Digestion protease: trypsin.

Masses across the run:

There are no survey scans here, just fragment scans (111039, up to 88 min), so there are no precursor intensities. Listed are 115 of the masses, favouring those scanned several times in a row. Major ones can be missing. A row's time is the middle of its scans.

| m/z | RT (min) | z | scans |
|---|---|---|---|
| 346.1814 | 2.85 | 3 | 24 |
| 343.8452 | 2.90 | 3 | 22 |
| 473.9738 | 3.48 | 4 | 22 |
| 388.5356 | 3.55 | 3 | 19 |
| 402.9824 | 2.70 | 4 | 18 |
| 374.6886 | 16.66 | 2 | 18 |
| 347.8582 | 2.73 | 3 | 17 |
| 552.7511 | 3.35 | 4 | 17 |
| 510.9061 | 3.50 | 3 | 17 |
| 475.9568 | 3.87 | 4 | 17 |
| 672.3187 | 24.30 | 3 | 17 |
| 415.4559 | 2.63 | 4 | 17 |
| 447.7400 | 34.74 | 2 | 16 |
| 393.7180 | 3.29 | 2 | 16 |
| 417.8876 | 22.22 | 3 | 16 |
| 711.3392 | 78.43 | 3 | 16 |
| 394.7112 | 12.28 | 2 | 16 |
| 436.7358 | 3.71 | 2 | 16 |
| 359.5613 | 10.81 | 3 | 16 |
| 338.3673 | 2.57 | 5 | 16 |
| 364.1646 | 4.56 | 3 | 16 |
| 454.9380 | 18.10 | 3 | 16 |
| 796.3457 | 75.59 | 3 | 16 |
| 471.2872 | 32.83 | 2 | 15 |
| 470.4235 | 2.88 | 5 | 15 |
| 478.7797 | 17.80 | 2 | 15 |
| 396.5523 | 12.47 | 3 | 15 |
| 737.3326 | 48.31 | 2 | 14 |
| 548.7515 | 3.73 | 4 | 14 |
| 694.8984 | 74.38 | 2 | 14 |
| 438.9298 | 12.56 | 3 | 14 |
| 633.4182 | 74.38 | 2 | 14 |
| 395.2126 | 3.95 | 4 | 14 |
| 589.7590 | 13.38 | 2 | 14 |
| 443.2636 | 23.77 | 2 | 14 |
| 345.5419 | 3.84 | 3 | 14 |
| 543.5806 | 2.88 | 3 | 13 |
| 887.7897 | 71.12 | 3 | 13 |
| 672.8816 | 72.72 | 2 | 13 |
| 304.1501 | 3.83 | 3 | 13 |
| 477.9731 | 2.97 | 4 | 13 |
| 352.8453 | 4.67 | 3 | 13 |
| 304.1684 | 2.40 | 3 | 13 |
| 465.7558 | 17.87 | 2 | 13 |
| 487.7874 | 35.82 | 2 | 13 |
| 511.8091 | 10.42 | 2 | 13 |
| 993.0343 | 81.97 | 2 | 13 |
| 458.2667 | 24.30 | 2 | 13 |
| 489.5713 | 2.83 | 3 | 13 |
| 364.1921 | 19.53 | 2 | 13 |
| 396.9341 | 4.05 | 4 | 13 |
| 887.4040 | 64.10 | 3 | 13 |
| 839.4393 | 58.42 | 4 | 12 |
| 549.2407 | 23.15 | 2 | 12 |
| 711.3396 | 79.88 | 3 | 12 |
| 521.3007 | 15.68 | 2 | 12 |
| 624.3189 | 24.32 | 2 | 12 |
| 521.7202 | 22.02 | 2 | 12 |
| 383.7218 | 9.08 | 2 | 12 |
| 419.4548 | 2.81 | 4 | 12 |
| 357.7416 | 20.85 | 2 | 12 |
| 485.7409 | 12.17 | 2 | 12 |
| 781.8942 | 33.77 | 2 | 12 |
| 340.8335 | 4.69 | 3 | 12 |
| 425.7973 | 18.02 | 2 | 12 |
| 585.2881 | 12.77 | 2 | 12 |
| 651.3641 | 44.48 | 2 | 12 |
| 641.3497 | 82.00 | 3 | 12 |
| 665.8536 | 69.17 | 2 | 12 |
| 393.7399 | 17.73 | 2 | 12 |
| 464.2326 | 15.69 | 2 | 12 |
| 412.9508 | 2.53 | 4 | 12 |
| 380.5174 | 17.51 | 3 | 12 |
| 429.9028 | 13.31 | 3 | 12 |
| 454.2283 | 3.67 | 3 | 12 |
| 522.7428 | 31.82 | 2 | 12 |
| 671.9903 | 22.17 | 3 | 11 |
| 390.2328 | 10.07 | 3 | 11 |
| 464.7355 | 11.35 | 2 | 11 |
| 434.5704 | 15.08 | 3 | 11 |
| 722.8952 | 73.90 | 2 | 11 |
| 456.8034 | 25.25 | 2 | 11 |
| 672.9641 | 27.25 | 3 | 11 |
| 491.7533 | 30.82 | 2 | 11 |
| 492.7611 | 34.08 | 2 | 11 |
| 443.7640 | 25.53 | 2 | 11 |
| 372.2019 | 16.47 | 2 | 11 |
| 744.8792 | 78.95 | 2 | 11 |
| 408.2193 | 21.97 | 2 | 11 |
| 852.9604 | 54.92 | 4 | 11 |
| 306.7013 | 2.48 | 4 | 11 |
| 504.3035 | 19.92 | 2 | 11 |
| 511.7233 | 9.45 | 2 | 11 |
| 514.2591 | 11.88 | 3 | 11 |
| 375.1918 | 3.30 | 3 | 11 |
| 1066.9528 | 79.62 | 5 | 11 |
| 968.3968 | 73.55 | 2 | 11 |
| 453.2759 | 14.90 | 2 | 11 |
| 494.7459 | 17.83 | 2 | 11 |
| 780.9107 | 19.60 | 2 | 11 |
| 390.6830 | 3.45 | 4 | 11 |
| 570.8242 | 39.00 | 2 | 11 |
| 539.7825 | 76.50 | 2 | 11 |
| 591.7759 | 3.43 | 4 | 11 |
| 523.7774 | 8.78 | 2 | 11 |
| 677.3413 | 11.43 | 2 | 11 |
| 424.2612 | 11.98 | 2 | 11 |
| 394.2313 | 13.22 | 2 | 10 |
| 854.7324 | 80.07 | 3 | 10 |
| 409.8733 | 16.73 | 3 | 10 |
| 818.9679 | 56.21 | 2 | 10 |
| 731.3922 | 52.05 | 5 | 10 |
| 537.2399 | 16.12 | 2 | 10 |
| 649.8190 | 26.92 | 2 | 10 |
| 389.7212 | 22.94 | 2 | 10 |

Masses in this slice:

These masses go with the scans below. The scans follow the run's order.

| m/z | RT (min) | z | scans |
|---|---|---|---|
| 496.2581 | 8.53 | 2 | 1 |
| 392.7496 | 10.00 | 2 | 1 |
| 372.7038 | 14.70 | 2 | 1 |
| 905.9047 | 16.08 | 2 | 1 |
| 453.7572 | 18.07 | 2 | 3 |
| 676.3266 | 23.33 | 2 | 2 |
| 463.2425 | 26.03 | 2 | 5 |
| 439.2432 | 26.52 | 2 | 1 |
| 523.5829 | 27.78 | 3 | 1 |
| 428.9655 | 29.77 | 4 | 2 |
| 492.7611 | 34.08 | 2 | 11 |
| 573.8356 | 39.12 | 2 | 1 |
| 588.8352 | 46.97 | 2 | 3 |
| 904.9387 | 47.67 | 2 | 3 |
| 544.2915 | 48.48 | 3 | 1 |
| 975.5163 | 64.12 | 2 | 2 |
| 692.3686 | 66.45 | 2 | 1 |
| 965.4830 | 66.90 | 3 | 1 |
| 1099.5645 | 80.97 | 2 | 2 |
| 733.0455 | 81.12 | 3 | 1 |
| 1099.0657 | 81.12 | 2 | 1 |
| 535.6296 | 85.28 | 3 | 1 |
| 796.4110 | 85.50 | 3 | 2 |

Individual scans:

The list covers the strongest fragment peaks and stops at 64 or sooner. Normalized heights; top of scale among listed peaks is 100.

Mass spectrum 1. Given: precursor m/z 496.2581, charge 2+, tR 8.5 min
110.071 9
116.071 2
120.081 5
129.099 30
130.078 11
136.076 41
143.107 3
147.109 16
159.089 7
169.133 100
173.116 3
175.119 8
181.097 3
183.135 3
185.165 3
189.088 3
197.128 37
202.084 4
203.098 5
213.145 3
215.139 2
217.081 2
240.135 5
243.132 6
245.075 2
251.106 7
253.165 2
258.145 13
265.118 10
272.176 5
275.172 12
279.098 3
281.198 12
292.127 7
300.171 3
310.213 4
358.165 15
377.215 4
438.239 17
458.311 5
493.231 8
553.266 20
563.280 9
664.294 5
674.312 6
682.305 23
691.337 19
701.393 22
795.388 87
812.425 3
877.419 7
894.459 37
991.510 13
Fragment assignments: 169.133 a_2; 795.388 y_6; 136.076 Y immonium; 197.128 b_2; 894.459 y_7; 682.305 y_5; 553.266 y_4; 438.239 y_3; 358.165 internal LED; 991.510 prec; 258.145 y_2-NH3; 275.172 y_2; 251.106 internal DY-CO; 292.127 internal YQ; 243.132 internal LE; 664.294 y_5-H2O; 310.213 b_3; 279.098 internal DY; 215.139 internal LE-CO; 245.075 internal ED; 217.081 internal ED-CO
Putative peptide: PVLEDYQK
P(correct): 99%

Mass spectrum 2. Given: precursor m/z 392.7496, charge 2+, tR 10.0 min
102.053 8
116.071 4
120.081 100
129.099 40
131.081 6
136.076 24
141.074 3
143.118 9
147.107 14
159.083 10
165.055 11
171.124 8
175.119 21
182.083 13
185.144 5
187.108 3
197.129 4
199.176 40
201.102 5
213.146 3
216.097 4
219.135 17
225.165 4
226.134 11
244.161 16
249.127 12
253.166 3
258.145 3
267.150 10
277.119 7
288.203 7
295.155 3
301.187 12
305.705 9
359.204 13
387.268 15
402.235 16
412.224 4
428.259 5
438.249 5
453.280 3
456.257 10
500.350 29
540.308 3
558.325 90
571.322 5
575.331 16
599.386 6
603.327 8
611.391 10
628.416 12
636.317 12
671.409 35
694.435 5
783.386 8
Fragment assignments: 558.325 y_6; 671.409 y_7; 402.235 y_4; 301.187 y_3; 258.145 internal GVT
Putative peptide: IIGVTGPK
P(correct): 90%

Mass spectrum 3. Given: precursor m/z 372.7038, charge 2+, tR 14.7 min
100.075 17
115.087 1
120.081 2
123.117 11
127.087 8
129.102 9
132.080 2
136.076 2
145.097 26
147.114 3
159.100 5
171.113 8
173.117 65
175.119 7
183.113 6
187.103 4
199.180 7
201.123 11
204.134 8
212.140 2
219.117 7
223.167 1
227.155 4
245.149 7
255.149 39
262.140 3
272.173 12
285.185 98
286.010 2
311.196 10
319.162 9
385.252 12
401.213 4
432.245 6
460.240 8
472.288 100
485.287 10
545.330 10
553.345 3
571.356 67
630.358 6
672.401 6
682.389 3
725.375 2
Fragment assignments: 472.288 y_4; 255.149 y_2-NH3; 385.252 y_3; 272.173 y_2; 175.119 y_1; 630.358 y_6
Putative peptide: NASSIPR
P(correct): 80%

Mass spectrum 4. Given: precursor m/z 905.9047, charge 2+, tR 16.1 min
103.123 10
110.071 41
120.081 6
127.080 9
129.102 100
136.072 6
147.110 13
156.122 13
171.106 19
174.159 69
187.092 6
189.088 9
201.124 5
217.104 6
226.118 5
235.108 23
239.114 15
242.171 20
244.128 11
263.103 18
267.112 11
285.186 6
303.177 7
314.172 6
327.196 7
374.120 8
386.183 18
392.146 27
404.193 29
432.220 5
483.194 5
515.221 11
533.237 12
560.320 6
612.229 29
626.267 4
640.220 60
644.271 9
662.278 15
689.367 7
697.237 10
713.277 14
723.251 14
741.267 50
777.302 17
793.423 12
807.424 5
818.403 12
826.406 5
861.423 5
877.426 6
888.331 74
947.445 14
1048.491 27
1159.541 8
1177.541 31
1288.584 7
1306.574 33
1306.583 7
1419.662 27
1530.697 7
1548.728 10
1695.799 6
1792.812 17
Fragment assignments: 1306.574 y_10; 1177.541 y_9; 1048.491 y_8; 392.146 b_3; 1419.662 y_11; 235.108 a_2; 263.103 b_2; 947.445 y_7; 818.403 y_6; 1548.728 y_12; 1159.541 y_9-H2O; 303.177 y_2; 1530.697 y_12-H2O; 1288.584 y_10-H2O; 689.367 y_5; 560.320 y_4; 1695.799 y_13; 120.081 F immonium; 432.220 y_3
Putative peptide: DFELEETEEEKEQR
P(correct): 99%

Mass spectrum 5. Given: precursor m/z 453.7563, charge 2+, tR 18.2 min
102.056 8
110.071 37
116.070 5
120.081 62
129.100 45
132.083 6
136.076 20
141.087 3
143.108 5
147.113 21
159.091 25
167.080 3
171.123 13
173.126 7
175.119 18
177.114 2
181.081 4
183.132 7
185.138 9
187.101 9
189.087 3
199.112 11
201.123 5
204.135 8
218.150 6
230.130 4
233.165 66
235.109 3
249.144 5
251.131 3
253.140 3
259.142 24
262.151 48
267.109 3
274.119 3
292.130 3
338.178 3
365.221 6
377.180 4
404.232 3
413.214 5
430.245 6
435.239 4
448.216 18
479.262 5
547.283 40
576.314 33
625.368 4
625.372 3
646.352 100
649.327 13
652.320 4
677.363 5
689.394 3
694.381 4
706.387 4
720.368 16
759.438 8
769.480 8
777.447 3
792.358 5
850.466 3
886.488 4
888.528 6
Fragment assignments: 646.352 y_6; 233.165 a_2; 120.081 F immonium; 262.151 y_2; 547.283 y_5; 175.119 y_1; 448.216 y_4; 759.438 y_7; 377.180 y_3
Putative peptide: FIVVADSR
P(correct): 99%

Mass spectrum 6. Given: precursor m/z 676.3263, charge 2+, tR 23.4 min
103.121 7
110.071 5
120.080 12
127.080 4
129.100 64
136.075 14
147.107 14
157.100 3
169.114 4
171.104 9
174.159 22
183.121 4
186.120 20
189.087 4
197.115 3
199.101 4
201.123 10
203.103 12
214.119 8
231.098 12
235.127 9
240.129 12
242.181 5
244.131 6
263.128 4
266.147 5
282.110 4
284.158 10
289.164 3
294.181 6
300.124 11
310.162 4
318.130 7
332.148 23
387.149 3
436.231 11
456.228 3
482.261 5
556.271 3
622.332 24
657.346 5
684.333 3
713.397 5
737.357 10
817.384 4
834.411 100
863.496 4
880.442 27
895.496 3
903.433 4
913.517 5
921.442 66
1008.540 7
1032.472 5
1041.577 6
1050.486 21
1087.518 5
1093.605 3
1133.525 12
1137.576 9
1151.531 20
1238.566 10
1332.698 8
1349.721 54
Fragment assignments: 834.411 y_7; 921.442 y_8; 622.332 y_5; 1050.486 y_9; 1151.531 y_10; 203.103 internal TE-CO; 120.080 F immonium; 231.098 internal TE; 1133.525 y_10-H2O; 436.231 y_3; 1238.566 y_11; 737.357 y_6; 284.158 b_3-H2O; 201.123 b_2; 318.130 internal STE; 1032.472 y_9-H2O; 817.384 y_7-NH3; 189.087 internal ST; 903.433 y_8-H2O; 387.149 internal SPDS; 289.164 y_2
Putative peptide: LSTESPDSVFNR
P(correct): 99%

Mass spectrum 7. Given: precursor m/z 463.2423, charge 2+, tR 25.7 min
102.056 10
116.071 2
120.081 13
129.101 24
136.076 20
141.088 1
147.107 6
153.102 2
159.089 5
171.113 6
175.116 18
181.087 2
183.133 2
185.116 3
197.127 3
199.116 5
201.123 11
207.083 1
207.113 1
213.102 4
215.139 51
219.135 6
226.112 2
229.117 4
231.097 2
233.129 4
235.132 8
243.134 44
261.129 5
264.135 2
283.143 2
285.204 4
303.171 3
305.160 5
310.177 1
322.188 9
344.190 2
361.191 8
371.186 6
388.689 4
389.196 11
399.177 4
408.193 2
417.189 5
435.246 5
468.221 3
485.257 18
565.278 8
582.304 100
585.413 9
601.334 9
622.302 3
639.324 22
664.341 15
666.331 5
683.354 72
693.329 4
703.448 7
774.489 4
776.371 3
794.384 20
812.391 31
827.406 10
Fragment assignments: 582.304 y_4; 683.354 y_5; 215.139 a_2; 243.134 b_2; 812.391 y_6; 136.076 Y immonium; 794.384 y_6-H2O; 175.116 y_1; 485.257 y_3; 120.081 F immonium; 102.056 E immonium; 322.188 y_2; 565.278 y_4-NH3; 305.160 y_2-NH3; 666.331 y_5-NH3; 468.221 y_3-NH3; 231.097 internal ET; 408.193 internal PYF; 283.143 y_4-NH3 2+
Putative peptide: LETPYFR
P(correct): 99%

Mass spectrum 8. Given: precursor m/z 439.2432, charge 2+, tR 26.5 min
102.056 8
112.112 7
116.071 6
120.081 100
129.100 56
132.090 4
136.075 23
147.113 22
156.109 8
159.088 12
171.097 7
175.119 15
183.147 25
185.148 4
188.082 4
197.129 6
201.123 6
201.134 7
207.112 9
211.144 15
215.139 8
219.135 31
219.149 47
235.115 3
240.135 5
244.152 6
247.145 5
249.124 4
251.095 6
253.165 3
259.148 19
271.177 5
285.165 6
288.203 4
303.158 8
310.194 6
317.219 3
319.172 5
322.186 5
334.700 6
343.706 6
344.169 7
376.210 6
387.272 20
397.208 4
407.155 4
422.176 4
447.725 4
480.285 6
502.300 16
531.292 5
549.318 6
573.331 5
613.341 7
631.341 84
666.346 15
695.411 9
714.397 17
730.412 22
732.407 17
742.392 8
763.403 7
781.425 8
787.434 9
Fragment assignments: 120.081 F immonium; 631.341 y_5; 219.149 a_2; 730.412 y_6; 387.272 y_3; 502.300 y_4; 175.119 y_1; 102.056 E immonium; 271.177 y_2-NH3; 247.145 b_2; 288.203 y_2
Putative peptide: FVEDVLR
P(correct): 99%

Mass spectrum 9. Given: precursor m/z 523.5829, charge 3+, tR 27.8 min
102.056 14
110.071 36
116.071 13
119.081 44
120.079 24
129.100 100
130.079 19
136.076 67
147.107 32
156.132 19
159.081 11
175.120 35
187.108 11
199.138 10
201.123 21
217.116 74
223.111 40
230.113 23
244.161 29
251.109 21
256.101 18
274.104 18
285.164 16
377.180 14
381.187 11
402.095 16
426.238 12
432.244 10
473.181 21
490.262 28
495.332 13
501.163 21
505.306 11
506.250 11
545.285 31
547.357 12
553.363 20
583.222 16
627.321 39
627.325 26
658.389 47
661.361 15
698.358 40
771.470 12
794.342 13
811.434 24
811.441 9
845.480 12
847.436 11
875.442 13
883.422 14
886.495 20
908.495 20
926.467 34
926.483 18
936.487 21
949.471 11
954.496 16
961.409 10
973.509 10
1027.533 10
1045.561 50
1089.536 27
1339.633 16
Fragment assignments: 136.076 Y immonium; 698.358 y_6; 627.321 y_5; 110.071 H immonium; 175.120 y_1; 926.467 y_8; 490.262 y_4; 1089.536 y_9; 230.113 b_2; 1339.633 y_11; 377.180 y_3; 811.441 y_7
Putative peptide: TQSYYDLAHLSDR
P(correct): 99%
Probably mixed in: ASDILELQR (2+), giving 274.104 b_3; 658.389 y_5; 771.470 y_6; 886.495 y_7

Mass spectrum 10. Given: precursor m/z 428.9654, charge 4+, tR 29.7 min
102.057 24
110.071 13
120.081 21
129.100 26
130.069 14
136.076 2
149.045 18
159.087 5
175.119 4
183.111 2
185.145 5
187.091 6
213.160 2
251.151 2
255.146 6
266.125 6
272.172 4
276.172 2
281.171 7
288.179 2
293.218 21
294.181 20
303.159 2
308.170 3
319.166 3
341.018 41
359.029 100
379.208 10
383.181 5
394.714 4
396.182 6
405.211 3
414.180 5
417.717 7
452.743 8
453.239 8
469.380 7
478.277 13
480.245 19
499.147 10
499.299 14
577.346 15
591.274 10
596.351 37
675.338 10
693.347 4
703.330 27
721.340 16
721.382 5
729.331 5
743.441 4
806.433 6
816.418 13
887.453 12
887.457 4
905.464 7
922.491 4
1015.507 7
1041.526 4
Fragment assignments: 703.330 b_6-H2O; 102.057 a_1; 120.081 F immonium; 294.181 y_2; 480.245 y_4; 721.340 b_6; 816.418 b_7-H2O; 110.071 H immonium; 887.453 b_8-H2O; 379.208 internal GHLA; 591.274 y_5-H2O; 453.239 b_8 2+; 417.717 b_7 2+; 1015.507 b_9-H2O; 905.464 b_8; 396.182 y_7-NH3 2+; 414.180 b_3; 693.347 a_6; 405.211 y_3-H2O; 308.170 internal HLG; 276.172 y_2-H2O
Putative peptide: EFHLGHLAQAEGEFK
P(correct): 90%

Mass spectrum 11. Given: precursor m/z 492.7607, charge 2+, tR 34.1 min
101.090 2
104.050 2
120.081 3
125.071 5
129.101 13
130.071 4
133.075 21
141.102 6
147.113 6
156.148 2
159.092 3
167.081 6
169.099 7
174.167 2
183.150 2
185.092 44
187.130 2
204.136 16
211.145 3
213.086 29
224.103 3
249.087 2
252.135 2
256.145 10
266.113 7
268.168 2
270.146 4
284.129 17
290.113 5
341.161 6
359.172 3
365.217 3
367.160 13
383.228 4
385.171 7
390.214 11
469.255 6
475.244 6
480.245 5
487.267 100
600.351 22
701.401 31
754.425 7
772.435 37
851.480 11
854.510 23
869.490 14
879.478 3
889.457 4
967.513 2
Fragment assignments: 487.267 y_4; 185.092 a_2; 772.435 y_7; 701.401 y_6; 213.086 b_2; 600.351 y_5; 204.136 y_2; 869.490 y_8; 129.101 y_1-H2O; 367.160 b_4-H2O; 390.214 y_3; 851.480 y_8-H2O; 169.099 internal PA; 266.113 b_3-H2O; 754.425 y_7-H2O; 385.171 b_4; 341.161 internal PWG; 141.102 internal PA-CO; 469.255 y_4-H2O; 147.113 y_1; 480.245 b_5-H2O; 383.228 internal PATL; 270.146 internal PAT; 159.092 W immonium; 211.145 internal LP; 252.135 internal PAT-H2O; 183.150 internal LP-CO
Putative peptide: DPATLPWGK
P(correct): 99%

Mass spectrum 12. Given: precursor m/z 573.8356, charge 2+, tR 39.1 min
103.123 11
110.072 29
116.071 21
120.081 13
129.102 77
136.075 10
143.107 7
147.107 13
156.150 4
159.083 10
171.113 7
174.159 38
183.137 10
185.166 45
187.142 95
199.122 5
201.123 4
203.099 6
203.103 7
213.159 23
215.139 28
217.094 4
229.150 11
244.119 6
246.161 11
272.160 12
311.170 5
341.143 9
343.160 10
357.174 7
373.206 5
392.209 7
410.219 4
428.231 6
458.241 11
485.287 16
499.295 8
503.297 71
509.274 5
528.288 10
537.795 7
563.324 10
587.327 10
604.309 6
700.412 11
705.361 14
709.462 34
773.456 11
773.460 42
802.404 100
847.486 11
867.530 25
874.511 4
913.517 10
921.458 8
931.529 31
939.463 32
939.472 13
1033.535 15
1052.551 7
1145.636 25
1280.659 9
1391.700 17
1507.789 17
Fragment assignments: 187.142 a_2; 129.102 y_1-H2O; 773.460 y_7; 709.462 y_7-CH4SO; 931.529 y_9; 215.139 b_2; 867.530 y_9-CH4SO; 272.160 b_3; 563.324 y_5; 528.288 internal PIGM(+15.99)L; 913.517 y_9-H2O; 373.206 b_4; 874.511 y_8
Putative peptide: TLGTPIGM(+15.99)LVK isolated at M+1
P(correct): 70%

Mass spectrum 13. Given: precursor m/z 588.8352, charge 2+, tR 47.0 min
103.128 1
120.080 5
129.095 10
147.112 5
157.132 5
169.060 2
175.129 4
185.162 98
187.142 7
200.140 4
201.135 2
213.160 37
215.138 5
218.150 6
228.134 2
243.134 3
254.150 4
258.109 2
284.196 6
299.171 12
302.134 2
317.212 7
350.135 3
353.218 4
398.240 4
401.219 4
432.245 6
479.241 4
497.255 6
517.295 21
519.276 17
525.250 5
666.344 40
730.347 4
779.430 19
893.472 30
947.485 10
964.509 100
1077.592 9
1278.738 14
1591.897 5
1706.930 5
Fragment assignments: 964.509 y_9; 185.162 a_2; 666.344 y_6; 213.160 b_2; 893.472 y_8; 779.430 y_7; 519.276 y_5; 299.171 internal IAN; 947.485 y_9-NH3; 1077.592 y_10; 218.150 y_2; 284.196 b_3; 432.245 y_4; 147.112 y_1; 120.080 F immonium; 200.140 y_2-H2O; 398.240 b_4; 350.135 internal FSD; 302.134 internal SDV; 228.134 internal NL
Putative peptide: VIANLFSDVAK
P(correct): 99%

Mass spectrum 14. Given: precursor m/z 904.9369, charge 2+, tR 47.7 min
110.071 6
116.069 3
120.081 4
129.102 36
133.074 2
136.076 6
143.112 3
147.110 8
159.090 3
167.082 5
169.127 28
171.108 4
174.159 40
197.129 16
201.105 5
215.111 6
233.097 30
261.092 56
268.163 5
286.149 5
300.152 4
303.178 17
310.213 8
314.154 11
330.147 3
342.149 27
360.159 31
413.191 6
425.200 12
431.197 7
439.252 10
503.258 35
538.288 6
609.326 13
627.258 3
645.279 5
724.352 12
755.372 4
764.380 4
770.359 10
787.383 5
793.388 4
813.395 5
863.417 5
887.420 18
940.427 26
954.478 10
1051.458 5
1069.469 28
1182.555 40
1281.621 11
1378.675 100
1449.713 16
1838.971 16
Fragment assignments: 1378.675 y_12; 261.092 b_2; 1182.555 y_10; 129.102 y_1-H2O; 360.159 b_3; 233.097 a_2; 1069.469 y_9; 342.149 b_3-H2O; 940.427 y_8; 197.129 internal PV; 1449.713 y_13; 609.326 y_5; 724.352 y_6; 425.200 y_3; 1281.621 y_11; 439.252 internal PVLE; 310.213 internal PVL; 431.197 b_4; 538.288 y_4; 136.076 Y immonium; 1051.458 y_9-H2O
Putative peptide: EMVAPVLESEDALYDK
P(correct): 99%

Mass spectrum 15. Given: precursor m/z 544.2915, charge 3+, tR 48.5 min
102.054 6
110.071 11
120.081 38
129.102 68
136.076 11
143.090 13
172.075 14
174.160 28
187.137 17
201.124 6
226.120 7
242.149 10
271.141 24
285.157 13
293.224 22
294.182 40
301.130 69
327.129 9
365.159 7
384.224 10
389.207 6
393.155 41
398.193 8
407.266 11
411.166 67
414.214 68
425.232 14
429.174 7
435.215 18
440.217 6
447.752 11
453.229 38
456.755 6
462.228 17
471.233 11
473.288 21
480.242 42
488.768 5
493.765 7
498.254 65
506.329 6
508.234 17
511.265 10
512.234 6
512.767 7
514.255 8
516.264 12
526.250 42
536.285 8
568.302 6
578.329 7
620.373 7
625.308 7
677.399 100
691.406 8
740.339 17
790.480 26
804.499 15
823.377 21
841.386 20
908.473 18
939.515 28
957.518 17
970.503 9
Fragment assignments: 677.399 y_6; 301.130 b_2; 414.214 b_3; 129.102 y_1-H2O; 294.182 y_2; 120.081 F immonium; 790.480 y_7; 271.141 internal GNV; 823.377 b_8-H2O; 841.386 b_8; 740.339 b_7; 285.157 internal LGN; 407.266 y_3; 110.071 H immonium; 136.076 Y immonium; 511.265 b_4; 384.224 internal LGNV; 327.129 internal PGGD; 620.373 y_5; 625.308 b_6; 506.329 y_4
Putative peptide: YHIPGGDTLGNVLFK
P(correct): 99%

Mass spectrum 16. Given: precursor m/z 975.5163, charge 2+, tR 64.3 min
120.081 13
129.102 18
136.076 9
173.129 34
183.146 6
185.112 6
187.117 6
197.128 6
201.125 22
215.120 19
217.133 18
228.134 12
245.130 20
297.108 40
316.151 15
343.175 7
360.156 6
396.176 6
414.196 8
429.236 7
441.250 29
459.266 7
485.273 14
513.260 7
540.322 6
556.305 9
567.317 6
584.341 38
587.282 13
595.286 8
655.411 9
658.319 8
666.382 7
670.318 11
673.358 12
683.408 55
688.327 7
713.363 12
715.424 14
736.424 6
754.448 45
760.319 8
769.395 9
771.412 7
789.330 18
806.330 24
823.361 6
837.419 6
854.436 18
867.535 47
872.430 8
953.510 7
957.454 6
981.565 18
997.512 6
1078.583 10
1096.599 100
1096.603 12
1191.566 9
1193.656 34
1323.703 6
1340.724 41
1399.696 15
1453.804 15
Fragment assignments: 1096.599 b_10; 683.408 b_6; 867.535 b_8; 754.448 b_7; 1340.724 b_12; 297.108 y_2; 584.341 b_5; 1193.656 b_11; 173.129 internal TV-CO; 201.125 internal TV; 245.130 internal PF; 981.565 b_9; 854.436 y_7; 217.133 internal PF-CO; 316.151 internal TVD; 1453.804 b_13; 485.273 b_4; 120.081 F immonium; 228.134 internal NI; 673.358 internal PFITVD; 1078.583 b_10-H2O; 136.076 Y immonium; 655.411 a_6; 414.196 internal AIND; 429.236 internal ITVD; 666.382 b_6-NH3; 360.156 internal DPF; 567.317 b_5-NH3; 1323.703 b_12-NH3; 396.176 y_3
Putative peptide: KNIEVVAINDPFITVDY
P(correct): 99%

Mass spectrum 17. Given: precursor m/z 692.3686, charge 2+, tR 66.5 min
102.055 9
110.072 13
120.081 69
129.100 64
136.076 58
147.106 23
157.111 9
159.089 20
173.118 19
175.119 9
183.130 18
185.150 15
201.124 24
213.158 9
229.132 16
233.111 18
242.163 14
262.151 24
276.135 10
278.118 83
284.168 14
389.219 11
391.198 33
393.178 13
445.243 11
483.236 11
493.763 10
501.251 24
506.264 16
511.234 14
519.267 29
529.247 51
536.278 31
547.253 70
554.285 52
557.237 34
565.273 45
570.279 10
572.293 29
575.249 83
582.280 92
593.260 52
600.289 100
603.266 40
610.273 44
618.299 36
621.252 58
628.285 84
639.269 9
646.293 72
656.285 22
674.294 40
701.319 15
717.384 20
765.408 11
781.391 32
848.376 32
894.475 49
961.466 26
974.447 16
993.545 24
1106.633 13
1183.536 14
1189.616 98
Fragment assignments: 120.081 F immonium; 136.076 Y immonium; 894.475 y_7; 391.198 b_3; 781.391 y_6; 993.545 y_8; 506.264 y_4; 1106.633 y_9; 393.178 y_3
Putative peptide: YNLVLFQIDMK
P(correct): 99%

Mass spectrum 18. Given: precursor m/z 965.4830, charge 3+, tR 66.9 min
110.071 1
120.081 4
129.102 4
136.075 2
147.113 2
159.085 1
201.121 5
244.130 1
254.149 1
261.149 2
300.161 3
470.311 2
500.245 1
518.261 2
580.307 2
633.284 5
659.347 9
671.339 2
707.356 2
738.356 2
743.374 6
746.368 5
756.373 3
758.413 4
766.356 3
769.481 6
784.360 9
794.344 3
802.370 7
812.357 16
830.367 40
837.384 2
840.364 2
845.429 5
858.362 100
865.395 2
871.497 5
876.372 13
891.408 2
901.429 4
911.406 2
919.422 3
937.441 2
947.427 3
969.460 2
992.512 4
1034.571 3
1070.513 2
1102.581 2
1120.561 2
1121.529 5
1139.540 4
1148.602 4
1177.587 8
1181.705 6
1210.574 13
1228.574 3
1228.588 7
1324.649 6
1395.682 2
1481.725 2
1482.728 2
Fragment assignments: 1210.574 b_11-H2O; 1177.587 y_10; 1228.588 b_11; 1324.649 y_11; 743.374 b_6; 746.368 y_6; 633.284 y_5; 845.429 y_7; 201.121 b_2; 1139.540 b_10-H2O; 992.512 y_8; 129.102 y_1-H2O; 120.081 F immonium; 969.460 b_8; 1482.728 y_13; 1481.725 b_14-H2O; 671.339 b_12 2+; 580.307 b_5; 518.261 y_4; 1120.561 y_9; 136.075 Y immonium; 1395.682 y_12; 1070.513 b_9; 147.113 y_1; 244.130 y_2-NH3; 500.245 y_4-H2O; 110.071 H immonium
Putative peptide: TVIHEYPETSALASAFGQFVIDEQNK
P(correct): 99%

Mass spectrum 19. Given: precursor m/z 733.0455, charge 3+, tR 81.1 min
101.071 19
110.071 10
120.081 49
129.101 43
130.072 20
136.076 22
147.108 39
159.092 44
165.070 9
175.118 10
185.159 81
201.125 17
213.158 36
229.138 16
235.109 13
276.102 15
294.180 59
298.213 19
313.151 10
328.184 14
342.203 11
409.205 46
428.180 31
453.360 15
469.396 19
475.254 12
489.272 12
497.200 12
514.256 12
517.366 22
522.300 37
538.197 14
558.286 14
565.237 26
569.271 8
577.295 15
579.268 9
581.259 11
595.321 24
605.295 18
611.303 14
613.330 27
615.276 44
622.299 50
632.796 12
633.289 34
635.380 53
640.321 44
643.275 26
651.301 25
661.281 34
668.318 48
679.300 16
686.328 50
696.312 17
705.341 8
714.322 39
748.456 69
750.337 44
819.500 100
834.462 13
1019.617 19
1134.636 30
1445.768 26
Fragment assignments: 819.500 y_7; 748.456 y_6; 294.180 y_2; 635.380 y_5; 622.299 b_5; 120.081 F immonium; 409.205 y_3; 750.337 b_6; 129.101 y_1-H2O; 522.300 y_4; 213.158 b_2; 428.180 internal PSQD; 1134.636 y_10; 298.213 internal LAL; 1019.617 y_9; 101.071 Q immonium; 328.184 b_3; 538.197 internal DFM(+15.99)Q; 558.286 b_5-CH4SO; 475.254 b_4; 489.272 internal LIDF; 342.203 internal LID; 313.151 internal QPS
Putative peptide: VIDFM(+15.99)QPSQDSLALLIDFK isolated at M+1
P(correct): 95%

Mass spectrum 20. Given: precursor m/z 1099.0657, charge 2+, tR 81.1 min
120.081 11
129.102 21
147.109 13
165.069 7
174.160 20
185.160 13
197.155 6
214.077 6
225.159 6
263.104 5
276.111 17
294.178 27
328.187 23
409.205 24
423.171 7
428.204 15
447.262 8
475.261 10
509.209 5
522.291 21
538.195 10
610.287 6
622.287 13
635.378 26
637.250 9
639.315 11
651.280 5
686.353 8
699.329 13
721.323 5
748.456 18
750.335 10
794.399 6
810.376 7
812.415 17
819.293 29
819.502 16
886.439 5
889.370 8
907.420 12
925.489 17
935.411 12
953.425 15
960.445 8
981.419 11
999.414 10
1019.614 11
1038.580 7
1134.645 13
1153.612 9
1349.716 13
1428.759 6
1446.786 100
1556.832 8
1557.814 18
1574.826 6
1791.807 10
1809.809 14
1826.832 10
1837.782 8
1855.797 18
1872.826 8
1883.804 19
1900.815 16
Fragment assignments: 1446.786 y_13; 294.178 y_2; 635.378 y_5; 409.205 y_3; 328.187 b_3; 129.102 y_1-H2O; 522.291 y_4; 748.456 y_6; 1557.814 y_14-NH3; 819.502 y_7; 622.287 b_5; 1134.645 y_10; 1349.716 y_12; 120.081 F immonium; 1019.614 y_9; 538.195 internal DFM(+15.99)Q; 475.261 b_4; 750.335 b_6; 1556.832 y_14-H2O; 686.353 b_6-CH4SO; 447.262 a_4; 423.171 internal FM(+15.99)Q; 1428.759 y_13-H2O; 1574.826 y_14; 263.104 internal DF
Putative peptide: VIDFM(+15.99)QPSQDSLALLIDFK isolated at M+1
P(correct): 99%

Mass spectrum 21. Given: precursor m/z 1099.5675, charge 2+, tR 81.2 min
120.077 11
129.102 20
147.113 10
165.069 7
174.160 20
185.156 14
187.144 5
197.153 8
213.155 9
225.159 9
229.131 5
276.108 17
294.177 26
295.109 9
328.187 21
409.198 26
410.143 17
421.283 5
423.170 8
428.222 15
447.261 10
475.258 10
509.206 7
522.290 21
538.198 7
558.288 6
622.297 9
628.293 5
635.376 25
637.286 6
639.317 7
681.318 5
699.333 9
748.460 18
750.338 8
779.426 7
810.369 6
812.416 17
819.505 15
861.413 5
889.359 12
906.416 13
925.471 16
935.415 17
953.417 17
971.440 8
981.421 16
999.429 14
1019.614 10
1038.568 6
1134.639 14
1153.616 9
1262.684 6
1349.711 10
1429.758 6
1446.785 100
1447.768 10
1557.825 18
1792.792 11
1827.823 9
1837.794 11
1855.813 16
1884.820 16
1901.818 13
Fragment assignments: 1446.785 y_13; 294.177 y_2; 635.376 y_5; 522.290 y_4; 328.187 b_3; 129.102 y_1-H2O; 748.460 y_6; 1557.825 y_14-NH3; 819.505 y_7; 1134.639 y_10; 147.113 y_1; 1349.711 y_12; 475.258 b_4; 1019.614 y_9; 447.261 a_4; 622.297 b_5; 750.338 b_6; 423.170 internal FM(+15.99)Q; 538.198 internal DFM(+15.99)Q; 779.426 y_14-NH3 2+; 1429.758 y_13-NH3; 1262.684 y_11; 558.288 b_5-CH4SO; 628.293 internal PSQDSL
Putative peptide: VIDFM(+15.99)QPSQDSLALLIDFK isolated at M+2
P(correct): 99%

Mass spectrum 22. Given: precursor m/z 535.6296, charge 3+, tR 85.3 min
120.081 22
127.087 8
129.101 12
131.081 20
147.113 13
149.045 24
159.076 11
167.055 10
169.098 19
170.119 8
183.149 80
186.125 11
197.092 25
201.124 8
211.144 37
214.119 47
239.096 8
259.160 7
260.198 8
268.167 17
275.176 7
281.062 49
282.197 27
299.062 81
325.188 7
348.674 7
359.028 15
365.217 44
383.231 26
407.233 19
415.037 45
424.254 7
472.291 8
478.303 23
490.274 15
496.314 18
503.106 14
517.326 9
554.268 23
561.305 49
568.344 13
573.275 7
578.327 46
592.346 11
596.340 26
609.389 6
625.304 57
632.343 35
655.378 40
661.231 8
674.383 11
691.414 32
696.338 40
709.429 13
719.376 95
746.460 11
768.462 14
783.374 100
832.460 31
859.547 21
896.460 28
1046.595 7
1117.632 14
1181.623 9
Fragment assignments: 783.374 y_7; 719.376 y_7-CH4SO; 625.304 y_5; 561.305 y_5-CH4SO; 214.119 b_2; 578.327 b_6-H2O; 696.338 y_6; 632.343 y_6-CH4SO; 691.414 b_7-H2O; 832.460 y_8-CH4SO; 896.460 y_8; 596.340 b_6; 383.231 internal PIAT; 197.092 b_2-NH3; 554.268 y_4; 407.233 y_3; 496.314 internal PIATI; 1117.632 y_11-CH4SO; 709.429 b_7; 568.344 a_6; 147.113 y_1; 129.101 y_1-H2O; 186.125 a_2; 1181.623 y_11; 260.198 y_2; 1046.595 y_10-CH4SO; 325.188 internal NPI; 424.254 b_4; 348.674 y_6 2+
Putative peptide: VNPIATILSAAM(+15.99)M(+15.99)LK
P(correct): 99%

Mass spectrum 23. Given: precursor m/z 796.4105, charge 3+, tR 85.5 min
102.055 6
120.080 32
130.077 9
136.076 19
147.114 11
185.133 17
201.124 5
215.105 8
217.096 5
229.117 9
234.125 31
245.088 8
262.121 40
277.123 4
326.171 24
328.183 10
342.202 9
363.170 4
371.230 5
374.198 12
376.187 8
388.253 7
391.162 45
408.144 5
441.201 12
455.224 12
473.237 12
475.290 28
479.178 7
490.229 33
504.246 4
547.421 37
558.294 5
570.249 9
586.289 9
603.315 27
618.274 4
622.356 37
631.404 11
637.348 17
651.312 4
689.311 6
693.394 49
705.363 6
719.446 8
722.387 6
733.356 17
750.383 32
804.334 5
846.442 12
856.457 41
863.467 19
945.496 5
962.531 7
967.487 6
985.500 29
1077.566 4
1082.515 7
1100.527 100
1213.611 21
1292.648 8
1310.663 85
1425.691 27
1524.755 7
Fragment assignments: 1100.527 y_9; 1310.663 y_11; 693.394 y_6; 391.162 b_3; 856.457 y_7; 262.121 b_2; 622.356 y_5; 490.229 b_4; 750.383 b_6; 120.080 F immonium; 234.125 a_2; 985.500 y_8; 475.290 y_4; 1425.691 y_12; 603.315 b_5; 326.171 internal DPI; 1213.611 y_10; 136.076 Y immonium; 863.467 b_7; 733.356 b_6-NH3; 846.442 b_7-NH3; 441.201 internal DPID; 147.114 y_1; 586.289 b_5-NH3; 229.117 internal EV; 342.202 internal EVL; 1292.648 y_11-H2O; 215.105 internal VD; 376.187 internal FEV; 1524.755 y_13; 388.253 y_3; 1082.515 y_9-H2O; 962.531 b_8; 479.178 internal DEYA; 689.311 internal PIDEYA; 102.055 E immonium; 967.487 y_8-H2O; 722.387 a_6; 201.124 internal EV-CO; 408.144 internal DEY; 371.230 y_3-NH3; 1077.566 b_9; 363.170 a_3; 618.274 internal PIDEY
Putative peptide: NFEVLFLVDPIDEYAFSQLK
P(correct): 99%

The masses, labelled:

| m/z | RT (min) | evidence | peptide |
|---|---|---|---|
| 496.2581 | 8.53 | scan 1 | PVLEDYQK |
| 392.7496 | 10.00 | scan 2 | IIGVTGPK |
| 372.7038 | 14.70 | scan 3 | NASSIPR (uncertain) |
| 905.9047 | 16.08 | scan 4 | DFELEETEEEKEQR |
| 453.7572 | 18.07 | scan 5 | FIVVADSR |
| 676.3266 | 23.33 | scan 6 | LSTESPDSVFNR |
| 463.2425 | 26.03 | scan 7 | LETPYFR |
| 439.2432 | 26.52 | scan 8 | FVEDVLR |
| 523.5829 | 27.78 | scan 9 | TQSYYDLAHLSDR |
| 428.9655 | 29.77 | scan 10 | EFHLGHLAQAEGEFK |
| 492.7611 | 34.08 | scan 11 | DPATLPWGK |
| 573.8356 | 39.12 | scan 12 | TLGTPIGM(+15.99)LVK isolated at M+1 (uncertain) |
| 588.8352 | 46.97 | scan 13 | VIANLFSDVAK |
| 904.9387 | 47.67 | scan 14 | EMVAPVLESEDALYDK |
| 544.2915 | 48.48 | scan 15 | YHIPGGDTLGNVLFK |
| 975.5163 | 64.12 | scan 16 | KNIEVVAINDPFITVDY |
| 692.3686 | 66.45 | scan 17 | YNLVLFQIDMK |
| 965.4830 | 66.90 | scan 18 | TVIHEYPETSALASAFGQFVIDEQNK |
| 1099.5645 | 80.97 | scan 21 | VIDFM(+15.99)QPSQDSLALLIDFK isolated at M+2 |
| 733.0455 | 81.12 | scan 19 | VIDFM(+15.99)QPSQDSLALLIDFK isolated at M+1 |
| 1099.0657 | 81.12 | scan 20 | VIDFM(+15.99)QPSQDSLALLIDFK isolated at M+1 |
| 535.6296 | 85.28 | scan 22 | VNPIATILSAAM(+15.99)M(+15.99)LK |
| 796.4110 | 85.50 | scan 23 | NFEVLFLVDPIDEYAFSQLK |